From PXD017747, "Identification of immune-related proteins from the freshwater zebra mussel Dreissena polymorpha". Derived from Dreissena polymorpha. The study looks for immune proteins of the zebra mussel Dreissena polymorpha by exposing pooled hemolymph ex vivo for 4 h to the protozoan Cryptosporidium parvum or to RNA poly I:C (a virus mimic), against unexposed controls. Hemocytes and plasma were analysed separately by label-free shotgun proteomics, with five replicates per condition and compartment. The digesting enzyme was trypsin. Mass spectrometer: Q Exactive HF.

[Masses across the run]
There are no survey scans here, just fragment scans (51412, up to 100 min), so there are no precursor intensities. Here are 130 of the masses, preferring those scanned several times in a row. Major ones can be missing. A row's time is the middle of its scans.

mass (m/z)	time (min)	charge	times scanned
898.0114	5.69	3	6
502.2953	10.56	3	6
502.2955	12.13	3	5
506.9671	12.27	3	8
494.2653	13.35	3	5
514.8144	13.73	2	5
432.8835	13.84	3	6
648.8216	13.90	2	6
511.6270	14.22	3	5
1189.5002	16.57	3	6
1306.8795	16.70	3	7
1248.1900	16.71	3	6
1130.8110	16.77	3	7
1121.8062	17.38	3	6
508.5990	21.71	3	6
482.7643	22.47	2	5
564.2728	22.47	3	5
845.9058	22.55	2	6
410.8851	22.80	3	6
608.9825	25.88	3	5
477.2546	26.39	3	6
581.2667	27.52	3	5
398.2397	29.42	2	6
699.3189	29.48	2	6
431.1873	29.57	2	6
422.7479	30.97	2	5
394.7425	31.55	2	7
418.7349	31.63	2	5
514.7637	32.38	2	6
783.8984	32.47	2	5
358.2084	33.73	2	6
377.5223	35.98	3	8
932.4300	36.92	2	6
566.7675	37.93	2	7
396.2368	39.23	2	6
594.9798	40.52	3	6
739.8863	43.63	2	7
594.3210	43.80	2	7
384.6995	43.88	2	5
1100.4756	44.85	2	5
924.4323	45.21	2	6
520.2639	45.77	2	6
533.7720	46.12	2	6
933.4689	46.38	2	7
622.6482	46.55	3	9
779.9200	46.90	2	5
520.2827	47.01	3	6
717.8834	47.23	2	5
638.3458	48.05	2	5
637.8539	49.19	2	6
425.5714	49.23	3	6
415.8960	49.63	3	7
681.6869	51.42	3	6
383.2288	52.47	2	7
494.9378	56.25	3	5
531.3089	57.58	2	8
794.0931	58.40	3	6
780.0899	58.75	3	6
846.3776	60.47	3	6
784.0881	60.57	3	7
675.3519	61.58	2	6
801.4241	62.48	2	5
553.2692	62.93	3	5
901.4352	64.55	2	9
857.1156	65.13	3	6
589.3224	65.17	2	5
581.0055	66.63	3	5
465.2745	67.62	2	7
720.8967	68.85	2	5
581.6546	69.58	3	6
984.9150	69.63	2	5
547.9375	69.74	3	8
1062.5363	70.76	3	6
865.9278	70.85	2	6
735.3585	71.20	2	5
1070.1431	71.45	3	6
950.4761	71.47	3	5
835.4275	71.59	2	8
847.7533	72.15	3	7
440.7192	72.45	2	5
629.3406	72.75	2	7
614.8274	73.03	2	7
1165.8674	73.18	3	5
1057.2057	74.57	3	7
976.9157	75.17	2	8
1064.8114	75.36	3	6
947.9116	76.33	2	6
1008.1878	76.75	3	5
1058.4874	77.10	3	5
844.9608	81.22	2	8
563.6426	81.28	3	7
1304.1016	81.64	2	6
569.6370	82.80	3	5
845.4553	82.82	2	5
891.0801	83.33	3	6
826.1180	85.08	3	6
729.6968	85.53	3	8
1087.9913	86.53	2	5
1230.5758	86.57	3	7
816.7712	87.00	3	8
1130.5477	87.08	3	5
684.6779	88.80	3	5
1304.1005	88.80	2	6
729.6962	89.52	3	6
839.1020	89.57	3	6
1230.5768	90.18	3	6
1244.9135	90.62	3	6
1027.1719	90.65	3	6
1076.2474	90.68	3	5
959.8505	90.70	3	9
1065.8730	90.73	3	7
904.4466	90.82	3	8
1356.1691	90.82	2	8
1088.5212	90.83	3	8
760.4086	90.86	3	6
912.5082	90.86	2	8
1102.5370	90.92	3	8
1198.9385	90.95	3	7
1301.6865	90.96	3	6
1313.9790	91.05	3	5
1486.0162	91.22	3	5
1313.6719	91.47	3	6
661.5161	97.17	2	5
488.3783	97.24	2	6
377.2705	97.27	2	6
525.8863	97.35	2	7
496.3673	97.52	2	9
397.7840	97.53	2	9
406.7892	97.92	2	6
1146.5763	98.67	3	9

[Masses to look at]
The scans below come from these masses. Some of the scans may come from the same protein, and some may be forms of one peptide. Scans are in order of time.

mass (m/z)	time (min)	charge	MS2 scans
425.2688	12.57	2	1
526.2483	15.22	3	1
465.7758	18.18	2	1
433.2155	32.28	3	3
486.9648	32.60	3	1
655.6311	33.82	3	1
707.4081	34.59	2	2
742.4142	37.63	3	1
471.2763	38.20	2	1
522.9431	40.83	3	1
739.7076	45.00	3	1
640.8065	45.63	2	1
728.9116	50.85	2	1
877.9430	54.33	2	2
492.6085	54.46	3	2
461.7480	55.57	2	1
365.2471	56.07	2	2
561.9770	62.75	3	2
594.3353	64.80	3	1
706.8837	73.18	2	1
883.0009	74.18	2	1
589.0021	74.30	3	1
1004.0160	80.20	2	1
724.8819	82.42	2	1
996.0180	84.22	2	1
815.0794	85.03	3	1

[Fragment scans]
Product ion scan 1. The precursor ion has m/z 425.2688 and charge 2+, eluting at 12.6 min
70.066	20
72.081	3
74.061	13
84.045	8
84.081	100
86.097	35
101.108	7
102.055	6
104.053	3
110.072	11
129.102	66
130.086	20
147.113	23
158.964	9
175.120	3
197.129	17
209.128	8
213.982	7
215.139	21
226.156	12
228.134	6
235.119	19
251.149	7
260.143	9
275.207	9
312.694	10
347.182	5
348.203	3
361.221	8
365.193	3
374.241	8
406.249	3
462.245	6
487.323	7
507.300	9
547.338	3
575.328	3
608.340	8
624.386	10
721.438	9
Putative IDs:
  KPHLNIK, 95%
Source protein: Transglutaminase-like domain-containing protein (DPMN_169876, A0A9D4DXB5)
Ions assigned: 70.066 (immonium P); 84.081 (immonium K-NH3); 86.097 (immonium L/I); 101.108 (a_1); 110.072 (immonium H); 129.102 (y_1-H2O); 130.086 (y_1-NH3); 147.113 (y_1); 209.128 (b_2-NH3); 226.156 (b_2); 312.694 (y_5++); 348.203 (int PHL); 361.221 (y_6++); 365.193 (int HLN); 374.241 (y_3); 462.245 (int PHLN); 487.323 (y_4); 575.328 (int PHLNI); 624.386 (y_5); 721.438 (y_6)

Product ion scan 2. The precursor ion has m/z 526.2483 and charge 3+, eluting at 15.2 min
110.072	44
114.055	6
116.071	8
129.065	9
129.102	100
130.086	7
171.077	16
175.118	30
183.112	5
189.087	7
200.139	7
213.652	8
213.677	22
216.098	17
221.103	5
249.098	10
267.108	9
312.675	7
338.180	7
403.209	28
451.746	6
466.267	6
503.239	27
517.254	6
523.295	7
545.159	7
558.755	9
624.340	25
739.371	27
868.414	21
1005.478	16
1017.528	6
Putative IDs:
  TNNIEHEDTGKYR, 99%
Source protein: Coatomer subunit beta (DPMN_050297, A0A9D4HM55)
Ions assigned: 110.072 (immonium H); 175.118 (y_1); 216.098 (b_2); 249.098 (int EH-H2O); 267.108 (int EH); 312.675 (y_5++); 338.180 (y_2); 503.239 (y_8++); 523.295 (y_4); 558.755 (y_9-H2O++); 624.340 (y_5); 739.371 (y_6); 868.414 (y_7); 1005.478 (y_8)

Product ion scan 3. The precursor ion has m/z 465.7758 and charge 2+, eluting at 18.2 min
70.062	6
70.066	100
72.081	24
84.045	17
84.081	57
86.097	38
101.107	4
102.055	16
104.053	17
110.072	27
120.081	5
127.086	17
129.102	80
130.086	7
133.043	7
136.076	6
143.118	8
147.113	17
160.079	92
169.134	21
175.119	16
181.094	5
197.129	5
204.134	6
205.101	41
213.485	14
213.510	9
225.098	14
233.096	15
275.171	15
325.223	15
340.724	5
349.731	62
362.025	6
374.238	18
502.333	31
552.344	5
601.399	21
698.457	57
Putative IDs:
  MTPVKVGAK, 99%
Source protein: Transglutaminase-like domain-containing protein (DPMN_169876, A0A9D4DXB5)
Ions assigned: 70.066 (immonium P); 72.081 (immonium V); 84.081 (immonium K-NH3); 101.107 (immonium K); 104.053 (immonium M); 129.102 (y_1-H2O); 130.086 (y_1-NH3); 147.113 (y_1); 169.134 (int PV-CO); 197.129 (int PV); 205.101 (a_2); 233.096 (b_2); 275.171 (y_3); 325.223 (int PVK); 349.731 (y_7++); 374.238 (y_4); 502.333 (y_5); 601.399 (y_6); 698.457 (y_7)

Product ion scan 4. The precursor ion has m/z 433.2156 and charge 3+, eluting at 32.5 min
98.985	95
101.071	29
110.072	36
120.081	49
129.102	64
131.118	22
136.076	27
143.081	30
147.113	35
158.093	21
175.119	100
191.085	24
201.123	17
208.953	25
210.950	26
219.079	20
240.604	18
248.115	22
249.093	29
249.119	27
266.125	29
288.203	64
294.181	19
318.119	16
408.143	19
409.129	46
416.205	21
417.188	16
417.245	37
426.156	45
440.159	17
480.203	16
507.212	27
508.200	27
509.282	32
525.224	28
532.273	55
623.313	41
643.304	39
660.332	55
Putative IDs:
  QHC[Carbamidomethyl]VIQDELR, 99%
Source protein: Transglutaminase-like domain-containing protein (DPMN_169876, A0A9D4DXB5)
Ions assigned: 101.071 (a_1); 110.072 (immonium H); 158.093 (y_1-NH3); 175.119 (y_1); 248.115 (b_2-H2O); 266.125 (b_2); 288.203 (y_2); 408.143 (b_3-H2O); 409.129 (b_3-NH3); 417.245 (y_3); 426.156 (b_3); 507.212 (b_4-H2O); 508.200 (b_4-NH3); 525.224 (b_4); 532.273 (y_4); 643.304 (y_5-NH3); 660.332 (y_5)

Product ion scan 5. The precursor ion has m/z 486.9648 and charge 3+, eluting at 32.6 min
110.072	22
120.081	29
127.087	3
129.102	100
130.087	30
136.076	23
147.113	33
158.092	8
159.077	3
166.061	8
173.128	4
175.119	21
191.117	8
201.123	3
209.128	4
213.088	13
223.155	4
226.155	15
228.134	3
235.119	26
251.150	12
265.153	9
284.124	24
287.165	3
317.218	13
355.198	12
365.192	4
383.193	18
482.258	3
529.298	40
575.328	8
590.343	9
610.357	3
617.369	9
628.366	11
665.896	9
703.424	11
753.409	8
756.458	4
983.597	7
Relative to scan 1, this peptide measures about 609.35 Da heavier. Shared peaks include scan 1's b_2 and y_1. Moved by the same mass, divided by the ion's charge: that scan's y_3 to 983.597 (y_9 here), y_5++ to 617.369 (y_11++ here), y_6++ to 665.896 (y_12++ here).
Putative IDs:
  KPHLNIKVPDAVK, 99%
Source protein: Transglutaminase-like domain-containing protein (DPMN_169876, A0A9D4DXB5)
Ions assigned: 110.072 (immonium H); 129.102 (y_1-H2O); 130.087 (y_1-NH3); 147.113 (y_1); 209.128 (b_2-NH3); 213.088 (int PD); 223.155 (int HL-CO); 226.155 (b_2); 228.134 (int LN); 235.119 (int PH); 251.150 (int HL); 265.153 (y_5++); 284.124 (int PDA); 317.218 (y_3); 365.192 (int HLN); 383.193 (int VPDA); 529.298 (y_5); 575.328 (int PHLNI); 590.343 (b_5); 610.357 (y_6-H2O); 617.369 (y_11++); 628.366 (y_6); 665.896 (y_12++); 703.424 (b_6); 756.458 (y_7); 983.597 (y_9)

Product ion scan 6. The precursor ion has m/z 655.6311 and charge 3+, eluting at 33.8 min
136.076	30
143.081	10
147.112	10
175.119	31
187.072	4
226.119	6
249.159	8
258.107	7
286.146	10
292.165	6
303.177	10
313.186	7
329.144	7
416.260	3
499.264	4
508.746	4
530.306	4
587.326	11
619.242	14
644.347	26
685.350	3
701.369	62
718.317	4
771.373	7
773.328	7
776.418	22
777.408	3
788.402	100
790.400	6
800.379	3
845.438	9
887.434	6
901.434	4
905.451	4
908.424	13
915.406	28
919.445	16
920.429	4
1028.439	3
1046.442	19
Putative IDs:
  AAGEVKEDDMMSGGGNIQR, 99%
Source protein: Coatomer subunit beta (DPMN_050297, A0A9D4HM55)
Ions assigned: 143.081 (b_2); 175.119 (y_1); 187.072 (int GE); 258.107 (int AGE); 303.177 (y_2); 329.144 (b_4); 416.260 (y_3); 530.306 (y_4); 587.326 (y_5); 644.347 (y_6); 685.350 (b_7); 701.369 (y_7); 771.373 (y_8-NH3); 788.402 (y_8); 800.379 (b_8); 901.434 (y_9-H2O); 915.406 (b_9); 919.445 (y_9); 1028.439 (b_10-H2O); 1046.442 (b_10)

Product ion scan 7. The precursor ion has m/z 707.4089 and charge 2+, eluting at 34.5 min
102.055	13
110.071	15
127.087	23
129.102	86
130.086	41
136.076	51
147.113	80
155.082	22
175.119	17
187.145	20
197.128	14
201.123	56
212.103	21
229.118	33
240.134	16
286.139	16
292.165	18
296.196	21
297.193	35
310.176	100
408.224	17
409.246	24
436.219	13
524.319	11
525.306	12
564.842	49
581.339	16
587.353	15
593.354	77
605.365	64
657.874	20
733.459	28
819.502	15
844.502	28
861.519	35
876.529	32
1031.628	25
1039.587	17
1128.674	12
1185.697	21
Putative IDs:
  VEGPGIQKPVVYK, 99%
Source protein: Transglutaminase-like domain-containing protein (DPMN_169876, A0A9D4DXB5)
Ions assigned: 102.055 (immonium E); 127.087 (int GP-CO); 129.102 (y_1-H2O); 130.086 (y_1-NH3); 136.076 (immonium Y); 147.113 (y_1); 155.082 (int GP); 197.128 (int PV); 201.123 (a_2); 212.103 (int GPG); 229.118 (b_2); 286.139 (b_3); 292.165 (y_2-H2O); 296.196 (int PVV); 310.176 (y_2); 409.246 (y_3); 524.319 (int PGIQK); 564.842 (y_10++); 593.354 (y_11++); 605.365 (y_5); 657.874 (y_12++); 733.459 (y_6); 861.519 (y_7); 1031.628 (y_9); 1128.674 (y_10); 1185.697 (y_11)

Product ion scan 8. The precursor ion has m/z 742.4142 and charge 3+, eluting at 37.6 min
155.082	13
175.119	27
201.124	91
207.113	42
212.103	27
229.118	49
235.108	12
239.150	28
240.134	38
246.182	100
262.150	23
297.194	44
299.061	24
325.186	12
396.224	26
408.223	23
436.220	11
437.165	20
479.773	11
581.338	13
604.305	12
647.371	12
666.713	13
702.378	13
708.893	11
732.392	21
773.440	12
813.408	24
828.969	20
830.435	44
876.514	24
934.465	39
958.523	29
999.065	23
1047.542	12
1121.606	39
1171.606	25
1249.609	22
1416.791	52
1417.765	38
Against scan 7, this peptide measures about 811.42 Da heavier. Shared peaks include scan 7's b_2. Moved by the same mass, divided by the ion's charge: that scan's y_1 to 958.523 (y_8 here), y_2 to 1121.606 (y_9 here), y_5 to 1416.791 (y_12 here), y_11++ to 999.065 (y_18++ here).
Putative IDs:
  VEGPGIQKPVVYKQNNIDVK, 90%
Source protein: Transglutaminase-like domain-containing protein (DPMN_169876, A0A9D4DXB5)
Ions assigned: 155.082 (int GP); 201.124 (a_2); 212.103 (int GPG); 229.118 (b_2); 246.182 (y_2); 325.186 (int GPGI); 396.224 (b_8-H2O++); 479.773 (y_8++); 647.371 (y_17+++); 702.378 (y_6); 708.893 (y_12++); 813.408 (y_7-NH3); 830.435 (y_7); 958.523 (y_8); 999.065 (y_18++); 1121.606 (y_9); 1416.791 (y_12)

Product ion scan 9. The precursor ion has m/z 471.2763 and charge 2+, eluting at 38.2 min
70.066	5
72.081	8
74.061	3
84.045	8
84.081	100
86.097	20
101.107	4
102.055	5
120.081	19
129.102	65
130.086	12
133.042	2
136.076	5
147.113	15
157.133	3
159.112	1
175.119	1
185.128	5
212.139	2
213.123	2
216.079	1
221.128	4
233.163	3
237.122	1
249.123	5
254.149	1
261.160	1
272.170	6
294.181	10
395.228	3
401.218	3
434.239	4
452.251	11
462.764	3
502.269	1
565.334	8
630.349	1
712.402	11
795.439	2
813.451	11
Putative IDs:
  KTFLGTFK, 99%
Source protein: Transglutaminase-like domain-containing protein (DPMN_169876, A0A9D4DXB5)
Ions assigned: 74.061 (immonium T); 84.081 (immonium K-NH3); 86.097 (immonium L/I); 101.107 (a_1); 120.081 (immonium F); 129.102 (y_1-H2O); 130.086 (y_1-NH3); 147.113 (y_1); 212.139 (b_2-H2O); 213.123 (b_2-NH3); 294.181 (y_2); 395.228 (y_3); 434.239 (y_4-H2O); 452.251 (y_4); 462.764 (p-NH3++); 565.334 (y_5); 712.402 (y_6); 795.439 (b_7); 813.451 (y_7)

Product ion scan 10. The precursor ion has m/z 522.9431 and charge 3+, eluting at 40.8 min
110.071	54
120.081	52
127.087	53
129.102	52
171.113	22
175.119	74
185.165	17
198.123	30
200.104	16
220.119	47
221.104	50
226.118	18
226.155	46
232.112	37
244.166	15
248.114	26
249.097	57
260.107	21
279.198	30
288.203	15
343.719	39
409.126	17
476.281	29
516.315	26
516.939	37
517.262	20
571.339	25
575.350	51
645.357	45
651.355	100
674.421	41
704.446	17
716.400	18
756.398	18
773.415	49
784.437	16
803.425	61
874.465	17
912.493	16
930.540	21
Putative IDs:
  QHC[Carbamidomethyl]VIQDELRLR, 99%
Source protein: Transglutaminase-like domain-containing protein (DPMN_169876, A0A9D4DXB5)
Ions assigned: 110.071 (immonium H); 175.119 (y_1); 248.114 (b_2-H2O); 249.097 (b_2-NH3); 279.198 (y_4++); 288.203 (y_2); 343.719 (y_5++); 409.126 (b_3-NH3); 516.939 (p-H2O+++); 571.339 (y_9++); 651.355 (y_10++); 784.437 (y_6-NH3); 912.493 (y_7-NH3)

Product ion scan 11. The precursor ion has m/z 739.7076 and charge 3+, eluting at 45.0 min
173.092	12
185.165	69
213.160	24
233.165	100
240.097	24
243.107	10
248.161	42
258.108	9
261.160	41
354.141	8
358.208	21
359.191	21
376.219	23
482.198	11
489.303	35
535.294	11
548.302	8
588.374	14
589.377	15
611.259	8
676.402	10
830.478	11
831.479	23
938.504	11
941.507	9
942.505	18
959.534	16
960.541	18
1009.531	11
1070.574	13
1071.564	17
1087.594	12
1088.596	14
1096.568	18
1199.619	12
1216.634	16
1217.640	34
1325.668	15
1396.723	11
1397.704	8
Putative IDs:
  LVTADGTYATQSAFDKTSNVK, 90%
Source protein: Coatomer subunit beta (DPMN_050297, A0A9D4HM55)
Ions assigned: 185.165 (a_2); 213.160 (b_2); 548.302 (y_5); 676.402 (y_6); 938.504 (y_8); 1009.531 (y_9); 1096.568 (y_10); 1325.668 (y_12); 1396.723 (y_13)
Further peaks fit a co-eluting peptide: FLEQQNQVLQTK (2+), giving 248.161 (y_2); 261.160 (b_2); 376.219 (y_3); 489.303 (y_4); 588.374 (y_5); 830.478 (y_7)

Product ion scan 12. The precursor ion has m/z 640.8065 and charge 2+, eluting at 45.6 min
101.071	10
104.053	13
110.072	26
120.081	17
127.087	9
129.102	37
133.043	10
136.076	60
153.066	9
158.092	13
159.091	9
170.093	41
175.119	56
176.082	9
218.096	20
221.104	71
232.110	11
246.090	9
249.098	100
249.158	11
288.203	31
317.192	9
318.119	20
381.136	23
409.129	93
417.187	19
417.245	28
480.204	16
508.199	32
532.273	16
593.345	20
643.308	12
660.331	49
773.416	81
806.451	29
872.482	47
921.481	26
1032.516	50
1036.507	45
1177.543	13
Relative to scan 4, the neutral mass is about 17.03 Da lighter. The peaks in common include that scan's y_1, y_2, y_3, y_4 and y_5. Moved by the same mass: scan 4's b_2 to 249.098, b_3 to 409.129, b_4 to 508.199.
Putative IDs:
  [Gln->pyro-Glu]-QHC[Carbamidomethyl]VIQDELR, 99%
Source protein: Transglutaminase-like domain-containing protein (DPMN_169876, A0A9D4DXB5)
Ions assigned: 101.071 (immonium Q); 110.072 (immonium H); 133.043 (immonium C(cam)); 158.092 (y_1-NH3); 175.119 (y_1); 221.104 (a_2); 249.098 (b_2); 288.203 (y_2); 381.136 (a_3); 409.129 (b_3); 417.245 (y_3); 480.204 (a_4); 508.199 (b_4); 532.273 (y_4); 643.308 (y_5-NH3); 660.331 (y_5); 773.416 (y_6); 872.482 (y_7); 1032.516 (y_8)
Further peaks fit a co-eluting peptide: NMDDGGVYIAAR (2+), giving 246.090 (b_2); 317.192 (y_3); 593.345 (y_5); 806.451 (y_8); 921.481 (y_9); 1036.507 (y_10)

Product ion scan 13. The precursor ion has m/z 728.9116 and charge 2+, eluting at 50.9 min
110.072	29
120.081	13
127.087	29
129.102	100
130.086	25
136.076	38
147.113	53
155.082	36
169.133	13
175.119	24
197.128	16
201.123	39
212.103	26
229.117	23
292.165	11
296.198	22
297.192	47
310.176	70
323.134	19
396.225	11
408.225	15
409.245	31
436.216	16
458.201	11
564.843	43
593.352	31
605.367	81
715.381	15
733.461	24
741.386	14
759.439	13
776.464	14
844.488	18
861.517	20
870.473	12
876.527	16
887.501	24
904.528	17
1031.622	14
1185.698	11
Putative IDs: unidentified

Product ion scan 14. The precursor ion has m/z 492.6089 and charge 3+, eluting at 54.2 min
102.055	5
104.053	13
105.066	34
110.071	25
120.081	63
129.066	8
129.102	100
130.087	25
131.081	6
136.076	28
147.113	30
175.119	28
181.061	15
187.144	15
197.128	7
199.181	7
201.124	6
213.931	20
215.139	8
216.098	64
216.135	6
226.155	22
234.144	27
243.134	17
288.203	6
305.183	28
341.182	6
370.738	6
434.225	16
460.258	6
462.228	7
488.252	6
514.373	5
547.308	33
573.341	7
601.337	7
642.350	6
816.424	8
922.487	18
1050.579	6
Putative IDs:
  SQIPKDFILEASK, 99%
Source protein: L-dopachrome isomerase (DPMN_014726, A0A9D4S3R0)
Ions assigned: 102.055 (immonium E); 120.081 (immonium F); 129.102 (y_1-H2O); 130.087 (y_1-NH3); 147.113 (y_1); 215.139 (int LE-CO); 216.098 (b_2); 216.135 (y_2-H2O); 226.155 (int PK); 234.144 (y_2); 243.134 (int LE); 305.183 (y_3); 341.182 (int PKD); 434.225 (y_4); 488.252 (int PKDF); 547.308 (y_5); 601.337 (int PKDFI); 816.424 (b_7); 922.487 (y_8); 1050.579 (y_9)

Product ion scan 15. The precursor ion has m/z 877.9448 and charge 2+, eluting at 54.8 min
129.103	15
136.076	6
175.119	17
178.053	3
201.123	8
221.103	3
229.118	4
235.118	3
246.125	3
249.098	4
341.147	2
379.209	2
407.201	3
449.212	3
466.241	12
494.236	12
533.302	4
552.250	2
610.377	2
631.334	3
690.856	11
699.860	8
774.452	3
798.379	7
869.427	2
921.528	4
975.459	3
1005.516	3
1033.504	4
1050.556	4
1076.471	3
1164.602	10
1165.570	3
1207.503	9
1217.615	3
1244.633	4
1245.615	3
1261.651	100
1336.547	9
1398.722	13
Putative IDs:
  DLQHPNEFIQGSTLR, 99%
Source protein: Coatomer subunit beta (DPMN_050297, A0A9D4HM55)
Ions assigned: 175.119 (y_1); 201.123 (a_2); 229.118 (b_2); 235.118 (int HP); 341.147 (int PNE); 379.209 (y_7-NH3++); 466.241 (a_4); 494.236 (b_4); 533.302 (y_5); 631.334 (y_11++); 690.856 (y_12-H2O++); 699.860 (y_12++); 774.452 (y_7); 869.427 (p-NH3++); 921.528 (y_8); 1050.556 (y_9); 1164.602 (y_10); 1244.633 (y_11-NH3); 1261.651 (y_11); 1398.722 (y_12)

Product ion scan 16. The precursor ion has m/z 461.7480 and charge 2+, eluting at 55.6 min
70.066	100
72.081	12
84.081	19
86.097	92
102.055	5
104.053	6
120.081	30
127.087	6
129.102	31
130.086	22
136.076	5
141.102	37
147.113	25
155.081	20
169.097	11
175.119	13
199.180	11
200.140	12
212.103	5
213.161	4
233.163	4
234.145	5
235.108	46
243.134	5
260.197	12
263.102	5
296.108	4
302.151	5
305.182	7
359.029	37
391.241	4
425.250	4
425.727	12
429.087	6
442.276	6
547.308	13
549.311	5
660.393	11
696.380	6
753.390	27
Relative to scan 14, this peptide measures about 553.32 Da lighter. Shared peaks include scan 14's y_1, y_2, y_3 and y_5. Moved by the same mass: scan 14's b_7 to 263.102 (b_2 here).
Putative IDs:
  DFILEASK, 99%
Source protein: L-dopachrome isomerase (DPMN_014726, A0A9D4S3R0)
Ions assigned: 84.081 (immonium K-NH3); 86.097 (immonium L/I); 102.055 (immonium E); 120.081 (immonium F); 129.102 (y_1-H2O); 130.086 (y_1-NH3); 147.113 (y_1); 234.145 (y_2); 235.108 (a_2); 263.102 (b_2); 305.182 (y_3); 547.308 (y_5); 660.393 (y_6)

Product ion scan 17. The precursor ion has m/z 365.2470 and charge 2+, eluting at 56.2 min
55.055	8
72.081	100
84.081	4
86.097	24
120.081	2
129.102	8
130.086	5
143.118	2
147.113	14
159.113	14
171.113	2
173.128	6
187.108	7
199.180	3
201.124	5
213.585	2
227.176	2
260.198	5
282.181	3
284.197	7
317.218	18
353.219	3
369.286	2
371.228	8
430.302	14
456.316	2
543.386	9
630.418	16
Putative IDs: no peptide assigned

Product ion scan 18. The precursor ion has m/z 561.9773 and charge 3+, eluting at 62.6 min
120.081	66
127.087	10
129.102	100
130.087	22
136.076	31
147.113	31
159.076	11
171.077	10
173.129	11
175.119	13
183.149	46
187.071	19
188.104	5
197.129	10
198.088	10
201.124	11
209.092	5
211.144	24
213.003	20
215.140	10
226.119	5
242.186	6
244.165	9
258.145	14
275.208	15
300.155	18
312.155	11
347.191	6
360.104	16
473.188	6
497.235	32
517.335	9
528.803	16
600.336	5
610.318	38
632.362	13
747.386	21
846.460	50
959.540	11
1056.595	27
Putative IDs:
  QSLGELPIVDDELKK, 99%
Source protein: Coatomer subunit beta (DPMN_050297, A0A9D4HM55)
Ions assigned: 129.102 (y_1-H2O); 130.087 (y_1-NH3); 147.113 (y_1); 188.104 (a_2); 198.088 (b_2-H2O); 258.145 (int SLG); 275.208 (y_2); 300.155 (int LGE); 312.155 (b_3-NH3); 360.104 (int DDE); 473.188 (int DDEL); 497.235 (b_5-H2O); 517.335 (y_4); 528.803 (y_9++); 610.318 (b_6-H2O); 632.362 (y_5); 747.386 (y_6); 846.460 (y_7); 959.540 (y_8); 1056.595 (y_9)

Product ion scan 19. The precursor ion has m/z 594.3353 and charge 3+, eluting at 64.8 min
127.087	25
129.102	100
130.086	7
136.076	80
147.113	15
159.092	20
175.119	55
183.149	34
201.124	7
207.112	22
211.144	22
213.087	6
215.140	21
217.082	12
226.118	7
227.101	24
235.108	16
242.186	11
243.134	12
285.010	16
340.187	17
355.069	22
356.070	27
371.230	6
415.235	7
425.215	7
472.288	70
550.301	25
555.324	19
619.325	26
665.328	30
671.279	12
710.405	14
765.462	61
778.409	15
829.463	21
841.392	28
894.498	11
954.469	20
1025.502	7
Putative IDs:
  LKEPELLEPLM[Oxidation]PSIR, 99%
Source protein: Coatomer subunit beta (DPMN_050297, A0A9D4HM55)
Ions assigned: 175.119 (y_1); 242.186 (b_2); 340.187 (int PEL); 371.230 (b_3); 415.235 (y_7++); 472.288 (y_4); 555.324 (y_5-CH4SO); 619.325 (y_5); 710.405 (b_6); 765.462 (y_7-CH4SO); 829.463 (y_7)

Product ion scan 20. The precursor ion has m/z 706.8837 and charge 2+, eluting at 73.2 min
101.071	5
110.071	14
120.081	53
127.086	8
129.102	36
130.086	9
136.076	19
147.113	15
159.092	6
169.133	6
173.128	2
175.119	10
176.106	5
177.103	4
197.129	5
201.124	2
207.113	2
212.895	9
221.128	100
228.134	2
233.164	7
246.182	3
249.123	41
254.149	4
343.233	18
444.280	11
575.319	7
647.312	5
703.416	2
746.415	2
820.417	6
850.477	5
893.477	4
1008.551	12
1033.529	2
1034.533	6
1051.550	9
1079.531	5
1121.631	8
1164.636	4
Putative IDs:
  TFLGTFK[Carbamyl]MTPVK, 85%
Source protein: Transglutaminase-like domain-containing protein (DPMN_169876, A0A9D4DXB5)
Ions assigned: 120.081 (immonium F); 129.102 (y_1-H2O); 130.086 (y_1-NH3); 147.113 (y_1); 169.133 (int PV-CO); 197.129 (int PV); 221.128 (a_2); 246.182 (y_2); 249.123 (b_2); 343.233 (y_3); 444.280 (y_4); 575.319 (y_5); 746.415 (y_6); 893.477 (y_7); 1034.533 (y_9-NH3); 1051.550 (y_9); 1164.636 (y_10)

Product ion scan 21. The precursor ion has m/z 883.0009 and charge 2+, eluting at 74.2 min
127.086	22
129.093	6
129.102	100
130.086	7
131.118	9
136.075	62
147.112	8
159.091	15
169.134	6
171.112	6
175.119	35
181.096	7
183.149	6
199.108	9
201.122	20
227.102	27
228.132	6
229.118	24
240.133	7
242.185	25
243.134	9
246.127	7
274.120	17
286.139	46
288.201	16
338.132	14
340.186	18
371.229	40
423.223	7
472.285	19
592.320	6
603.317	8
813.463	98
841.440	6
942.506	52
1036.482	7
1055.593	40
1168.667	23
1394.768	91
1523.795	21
Compared with scan 19, the neutral mass is about 16.00 Da lighter. The peaks in common include scan 19's b_2, b_3, y_1 and y_4. Moved by the same mass: that scan's y_5 to 603.317, y_7 to 813.463.
Putative IDs:
  LKEPELLEPLMPSIR, 99%
Source protein: Coatomer subunit beta (DPMN_050297, A0A9D4HM55)
Ions assigned: 175.119 (y_1); 199.108 (int EP-CO); 201.122 (int SI); 227.102 (int EP); 242.185 (b_2); 243.134 (int EL); 288.201 (y_2); 340.186 (int PEL); 371.229 (b_3); 472.285 (y_4); 603.317 (y_5); 813.463 (y_7); 942.506 (y_8); 1055.593 (y_9); 1168.667 (y_10); 1394.768 (y_12); 1523.795 (y_13)

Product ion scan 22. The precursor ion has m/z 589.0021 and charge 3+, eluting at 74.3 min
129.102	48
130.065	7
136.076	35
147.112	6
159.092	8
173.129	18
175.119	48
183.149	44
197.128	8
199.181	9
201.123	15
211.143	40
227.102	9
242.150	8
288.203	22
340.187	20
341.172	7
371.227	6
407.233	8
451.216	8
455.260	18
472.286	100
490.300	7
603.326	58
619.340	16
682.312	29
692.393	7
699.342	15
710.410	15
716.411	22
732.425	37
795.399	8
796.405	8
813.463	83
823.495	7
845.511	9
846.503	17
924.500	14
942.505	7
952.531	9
The same neutral mass as scan 21, in a different charge state and at about the same time. Shared peaks include that scan's b_3, y_1, y_2, y_4, y_5, y_7 and y_8.
Putative IDs:
  LKEPELLEPLMPSIR, 98%
Source protein: Coatomer subunit beta (DPMN_050297, A0A9D4HM55)
Ions assigned: 173.129 (int SI-CO); 175.119 (y_1); 183.149 (int PL-CO); 201.123 (int SI); 211.143 (int PL); 227.102 (int EP); 288.203 (y_2); 340.187 (int PEL); 371.227 (b_3); 407.233 (y_7++); 455.260 (y_4-NH3); 472.286 (y_4); 603.326 (y_5); 692.393 (b_6-H2O); 710.410 (b_6); 716.411 (y_6); 813.463 (y_7); 823.495 (b_7); 924.500 (y_8-H2O); 942.505 (y_8); 952.531 (b_8)

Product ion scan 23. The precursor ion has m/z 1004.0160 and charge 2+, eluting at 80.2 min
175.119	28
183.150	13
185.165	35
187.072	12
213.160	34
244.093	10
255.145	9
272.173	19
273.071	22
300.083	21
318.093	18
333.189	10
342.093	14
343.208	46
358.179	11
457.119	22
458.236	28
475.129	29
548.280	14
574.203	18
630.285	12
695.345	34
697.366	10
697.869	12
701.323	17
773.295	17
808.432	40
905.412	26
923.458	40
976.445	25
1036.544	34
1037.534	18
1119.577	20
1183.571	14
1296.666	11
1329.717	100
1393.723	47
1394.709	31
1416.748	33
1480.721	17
Putative IDs:
  VLADQSPLM[Oxidation]LDIFNTASR, 99%
Source protein: Coatomer subunit beta (DPMN_050297, A0A9D4HM55)
Ions assigned: 175.119 (y_1); 185.165 (a_2); 213.160 (b_2); 333.189 (y_3); 358.179 (int PLM[Oxidation]); 548.280 (y_5); 695.345 (y_6); 697.366 (y_12++); 697.869 (y_12++ M+1); 808.432 (y_7); 923.458 (y_8); 1036.544 (y_9); 1119.577 (y_10-CH4SO); 1183.571 (y_10); 1296.666 (y_11); 1329.717 (y_12-CH4SO); 1393.723 (y_12); 1416.748 (y_13-CH4SO)

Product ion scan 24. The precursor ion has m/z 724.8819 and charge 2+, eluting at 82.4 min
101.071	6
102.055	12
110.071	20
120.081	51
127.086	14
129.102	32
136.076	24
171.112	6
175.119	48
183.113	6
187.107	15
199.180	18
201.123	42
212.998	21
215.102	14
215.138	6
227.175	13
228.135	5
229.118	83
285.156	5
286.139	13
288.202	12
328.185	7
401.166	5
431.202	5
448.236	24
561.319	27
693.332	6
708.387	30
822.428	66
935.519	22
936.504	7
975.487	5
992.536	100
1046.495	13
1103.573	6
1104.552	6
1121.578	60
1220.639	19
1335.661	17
Putative IDs:
  IDVEGLNFLC[Carbamidomethyl]LR, 99%
Source protein: Uncharacterized protein (DPMN_051720, A0A9D4CJ38)
Ions assigned: 102.055 (immonium E); 120.081 (immonium F); 171.112 (int GL); 175.119 (y_1); 187.107 (int DV-CO); 201.123 (a_2); 215.102 (int DV); 228.135 (int LN); 229.118 (b_2); 285.156 (int GLN); 286.139 (int VEG); 288.202 (y_2); 328.185 (b_3); 401.166 (int DVEG); 431.202 (y_3-NH3); 448.236 (y_3); 561.319 (y_4); 708.387 (y_5); 822.428 (y_6); 935.519 (y_7); 992.536 (y_8); 1103.573 (y_9-H2O); 1104.552 (y_9-NH3); 1121.578 (y_9); 1220.639 (y_10); 1335.661 (y_11)

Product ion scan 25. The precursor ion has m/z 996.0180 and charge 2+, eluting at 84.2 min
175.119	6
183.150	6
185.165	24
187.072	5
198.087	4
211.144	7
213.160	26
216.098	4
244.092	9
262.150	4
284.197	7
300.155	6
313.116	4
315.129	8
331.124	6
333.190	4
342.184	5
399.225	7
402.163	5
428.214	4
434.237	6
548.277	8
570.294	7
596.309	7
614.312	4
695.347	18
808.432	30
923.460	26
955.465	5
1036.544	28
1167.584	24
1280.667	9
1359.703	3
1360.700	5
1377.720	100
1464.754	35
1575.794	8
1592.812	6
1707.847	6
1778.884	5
Against scan 23, the neutral mass is about 16.00 Da lighter. Shared peaks include that scan's b_2, y_1, y_3, y_5, y_6, y_7, y_8 and y_9. Shifted by that mass: that scan's y_10 to 1167.584, y_11 to 1280.667, y_12 to 1377.720.
Putative IDs:
  VLADQSPLMLDIFNTASR, 99%
Source protein: Coatomer subunit beta (DPMN_050297, A0A9D4HM55)
Ions assigned: 175.119 (y_1); 183.150 (int PL-CO); 185.165 (a_2); 187.072 (int AD); 198.087 (int QS-H2O); 211.144 (int PL); 213.160 (b_2); 216.098 (int QS); 244.092 (int DQ); 262.150 (y_2); 284.197 (b_3); 300.155 (int LAD); 313.116 (int DQS-H2O); 315.129 (int ADQ); 331.124 (int DQS); 333.190 (y_3); 342.184 (int PLM); 399.225 (b_4); 402.163 (int ADQS); 428.214 (int LADQ); 434.237 (y_4); 548.277 (y_5); 570.294 (int PLMLD); 596.309 (b_6-H2O); 614.312 (b_6); 695.347 (y_6); 808.432 (y_7); 923.460 (y_8); 1036.544 (y_9); 1167.584 (y_10); 1280.667 (y_11); 1359.703 (y_12-H2O); 1360.700 (y_12-NH3); 1377.720 (y_12); 1464.754 (y_13); 1575.794 (y_14-NH3); 1592.812 (y_14); 1707.847 (y_15); 1778.884 (y_16)

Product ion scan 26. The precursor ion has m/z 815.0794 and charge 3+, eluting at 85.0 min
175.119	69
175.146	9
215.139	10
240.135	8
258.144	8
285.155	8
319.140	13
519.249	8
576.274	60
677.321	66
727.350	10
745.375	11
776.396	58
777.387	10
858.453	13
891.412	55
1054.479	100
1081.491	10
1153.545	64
Putative IDs:
  VASTESGIIFGNIVYDVTGAASDR picked at isotope +1, 90%
Source protein: Coatomer subunit beta (DPMN_050297, A0A9D4HM55)
Ions assigned: 175.119 (y_1); 240.135 (b_3-H2O); 258.144 (b_3); 285.155 (int GNI); 319.140 (int FGN); 519.249 (y_5); 576.274 (y_6); 677.321 (y_7); 727.350 (b_8-H2O); 745.375 (b_8); 776.396 (y_8); 858.453 (b_9); 891.412 (y_9); 1054.479 (y_10); 1153.545 (y_11)

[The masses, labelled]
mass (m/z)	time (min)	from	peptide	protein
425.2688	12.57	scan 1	KPHLNIK	Transglutaminase-like domain-containing protein (A0A9D4DXB5)
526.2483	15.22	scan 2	TNNIEHEDTGKYR	Coatomer subunit beta (A0A9D4HM55)
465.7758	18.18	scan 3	MTPVKVGAK	Transglutaminase-like domain-containing protein (A0A9D4DXB5)
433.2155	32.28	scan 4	QHC[Carbamidomethyl]VIQDELR	Transglutaminase-like domain-containing protein (A0A9D4DXB5)
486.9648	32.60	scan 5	KPHLNIKVPDAVK	Transglutaminase-like domain-containing protein (A0A9D4DXB5)
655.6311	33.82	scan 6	AAGEVKEDDMMSGGGNIQR	Coatomer subunit beta (A0A9D4HM55)
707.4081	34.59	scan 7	VEGPGIQKPVVYK	Transglutaminase-like domain-containing protein (A0A9D4DXB5)
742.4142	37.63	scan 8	VEGPGIQKPVVYKQNNIDVK	Transglutaminase-like domain-containing protein (A0A9D4DXB5)
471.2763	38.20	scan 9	KTFLGTFK	Transglutaminase-like domain-containing protein (A0A9D4DXB5)
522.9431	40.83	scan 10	QHC[Carbamidomethyl]VIQDELRLR	Transglutaminase-like domain-containing protein (A0A9D4DXB5)
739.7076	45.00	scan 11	LVTADGTYATQSAFDKTSNVK	Coatomer subunit beta (A0A9D4HM55)
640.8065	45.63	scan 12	[Gln->pyro-Glu]-QHC[Carbamidomethyl]VIQDELR	Transglutaminase-like domain-containing protein (A0A9D4DXB5)
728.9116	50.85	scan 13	unassigned	-
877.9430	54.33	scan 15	DLQHPNEFIQGSTLR	Coatomer subunit beta (A0A9D4HM55)
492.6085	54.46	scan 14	SQIPKDFILEASK	L-dopachrome isomerase (A0A9D4S3R0)
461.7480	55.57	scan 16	DFILEASK	L-dopachrome isomerase (A0A9D4S3R0)
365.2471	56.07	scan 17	unassigned	-
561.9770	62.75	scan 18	QSLGELPIVDDELKK	Coatomer subunit beta (A0A9D4HM55)
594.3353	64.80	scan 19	LKEPELLEPLM[Oxidation]PSIR	Coatomer subunit beta (A0A9D4HM55)
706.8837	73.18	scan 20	TFLGTFK[Carbamyl]MTPVK	Transglutaminase-like domain-containing protein (A0A9D4DXB5)
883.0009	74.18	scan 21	LKEPELLEPLMPSIR	Coatomer subunit beta (A0A9D4HM55)
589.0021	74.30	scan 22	LKEPELLEPLMPSIR	Coatomer subunit beta (A0A9D4HM55)
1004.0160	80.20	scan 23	VLADQSPLM[Oxidation]LDIFNTASR	Coatomer subunit beta (A0A9D4HM55)
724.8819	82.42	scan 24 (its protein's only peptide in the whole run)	IDVEGLNFLC[Carbamidomethyl]LR	Uncharacterized protein (A0A9D4CJ38) (rests on one peptide)
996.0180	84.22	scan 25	VLADQSPLMLDIFNTASR	Coatomer subunit beta (A0A9D4HM55)
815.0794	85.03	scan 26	VASTESGIIFGNIVYDVTGAASDR picked at isotope +1	Coatomer subunit beta (A0A9D4HM55)

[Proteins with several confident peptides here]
- Scans 1, 3, 4, 5, 7, 8, 9, 10, 12 and 20: 9 peptides of Transglutaminase-like domain-containing protein (DPMN_169876, A0A9D4DXB5). These scans cover residues 662-686 and 712-748 of its 771 residues.
- Scans 2, 6, 11, 15, 18, 19, 21, 22, 23, 25 and 26: 8 peptides of Coatomer subunit beta (DPMN_050297, A0A9D4HM55). These scans cover residues 151-165, 170-184, 410-422, 523-577, 661-678 and 832-855 of its 999 residues.
- Scans 14 and 16: 2 peptides of L-dopachrome isomerase (DPMN_014726, A0A9D4S3R0). These scans cover residues 13-25 of its 114 residues.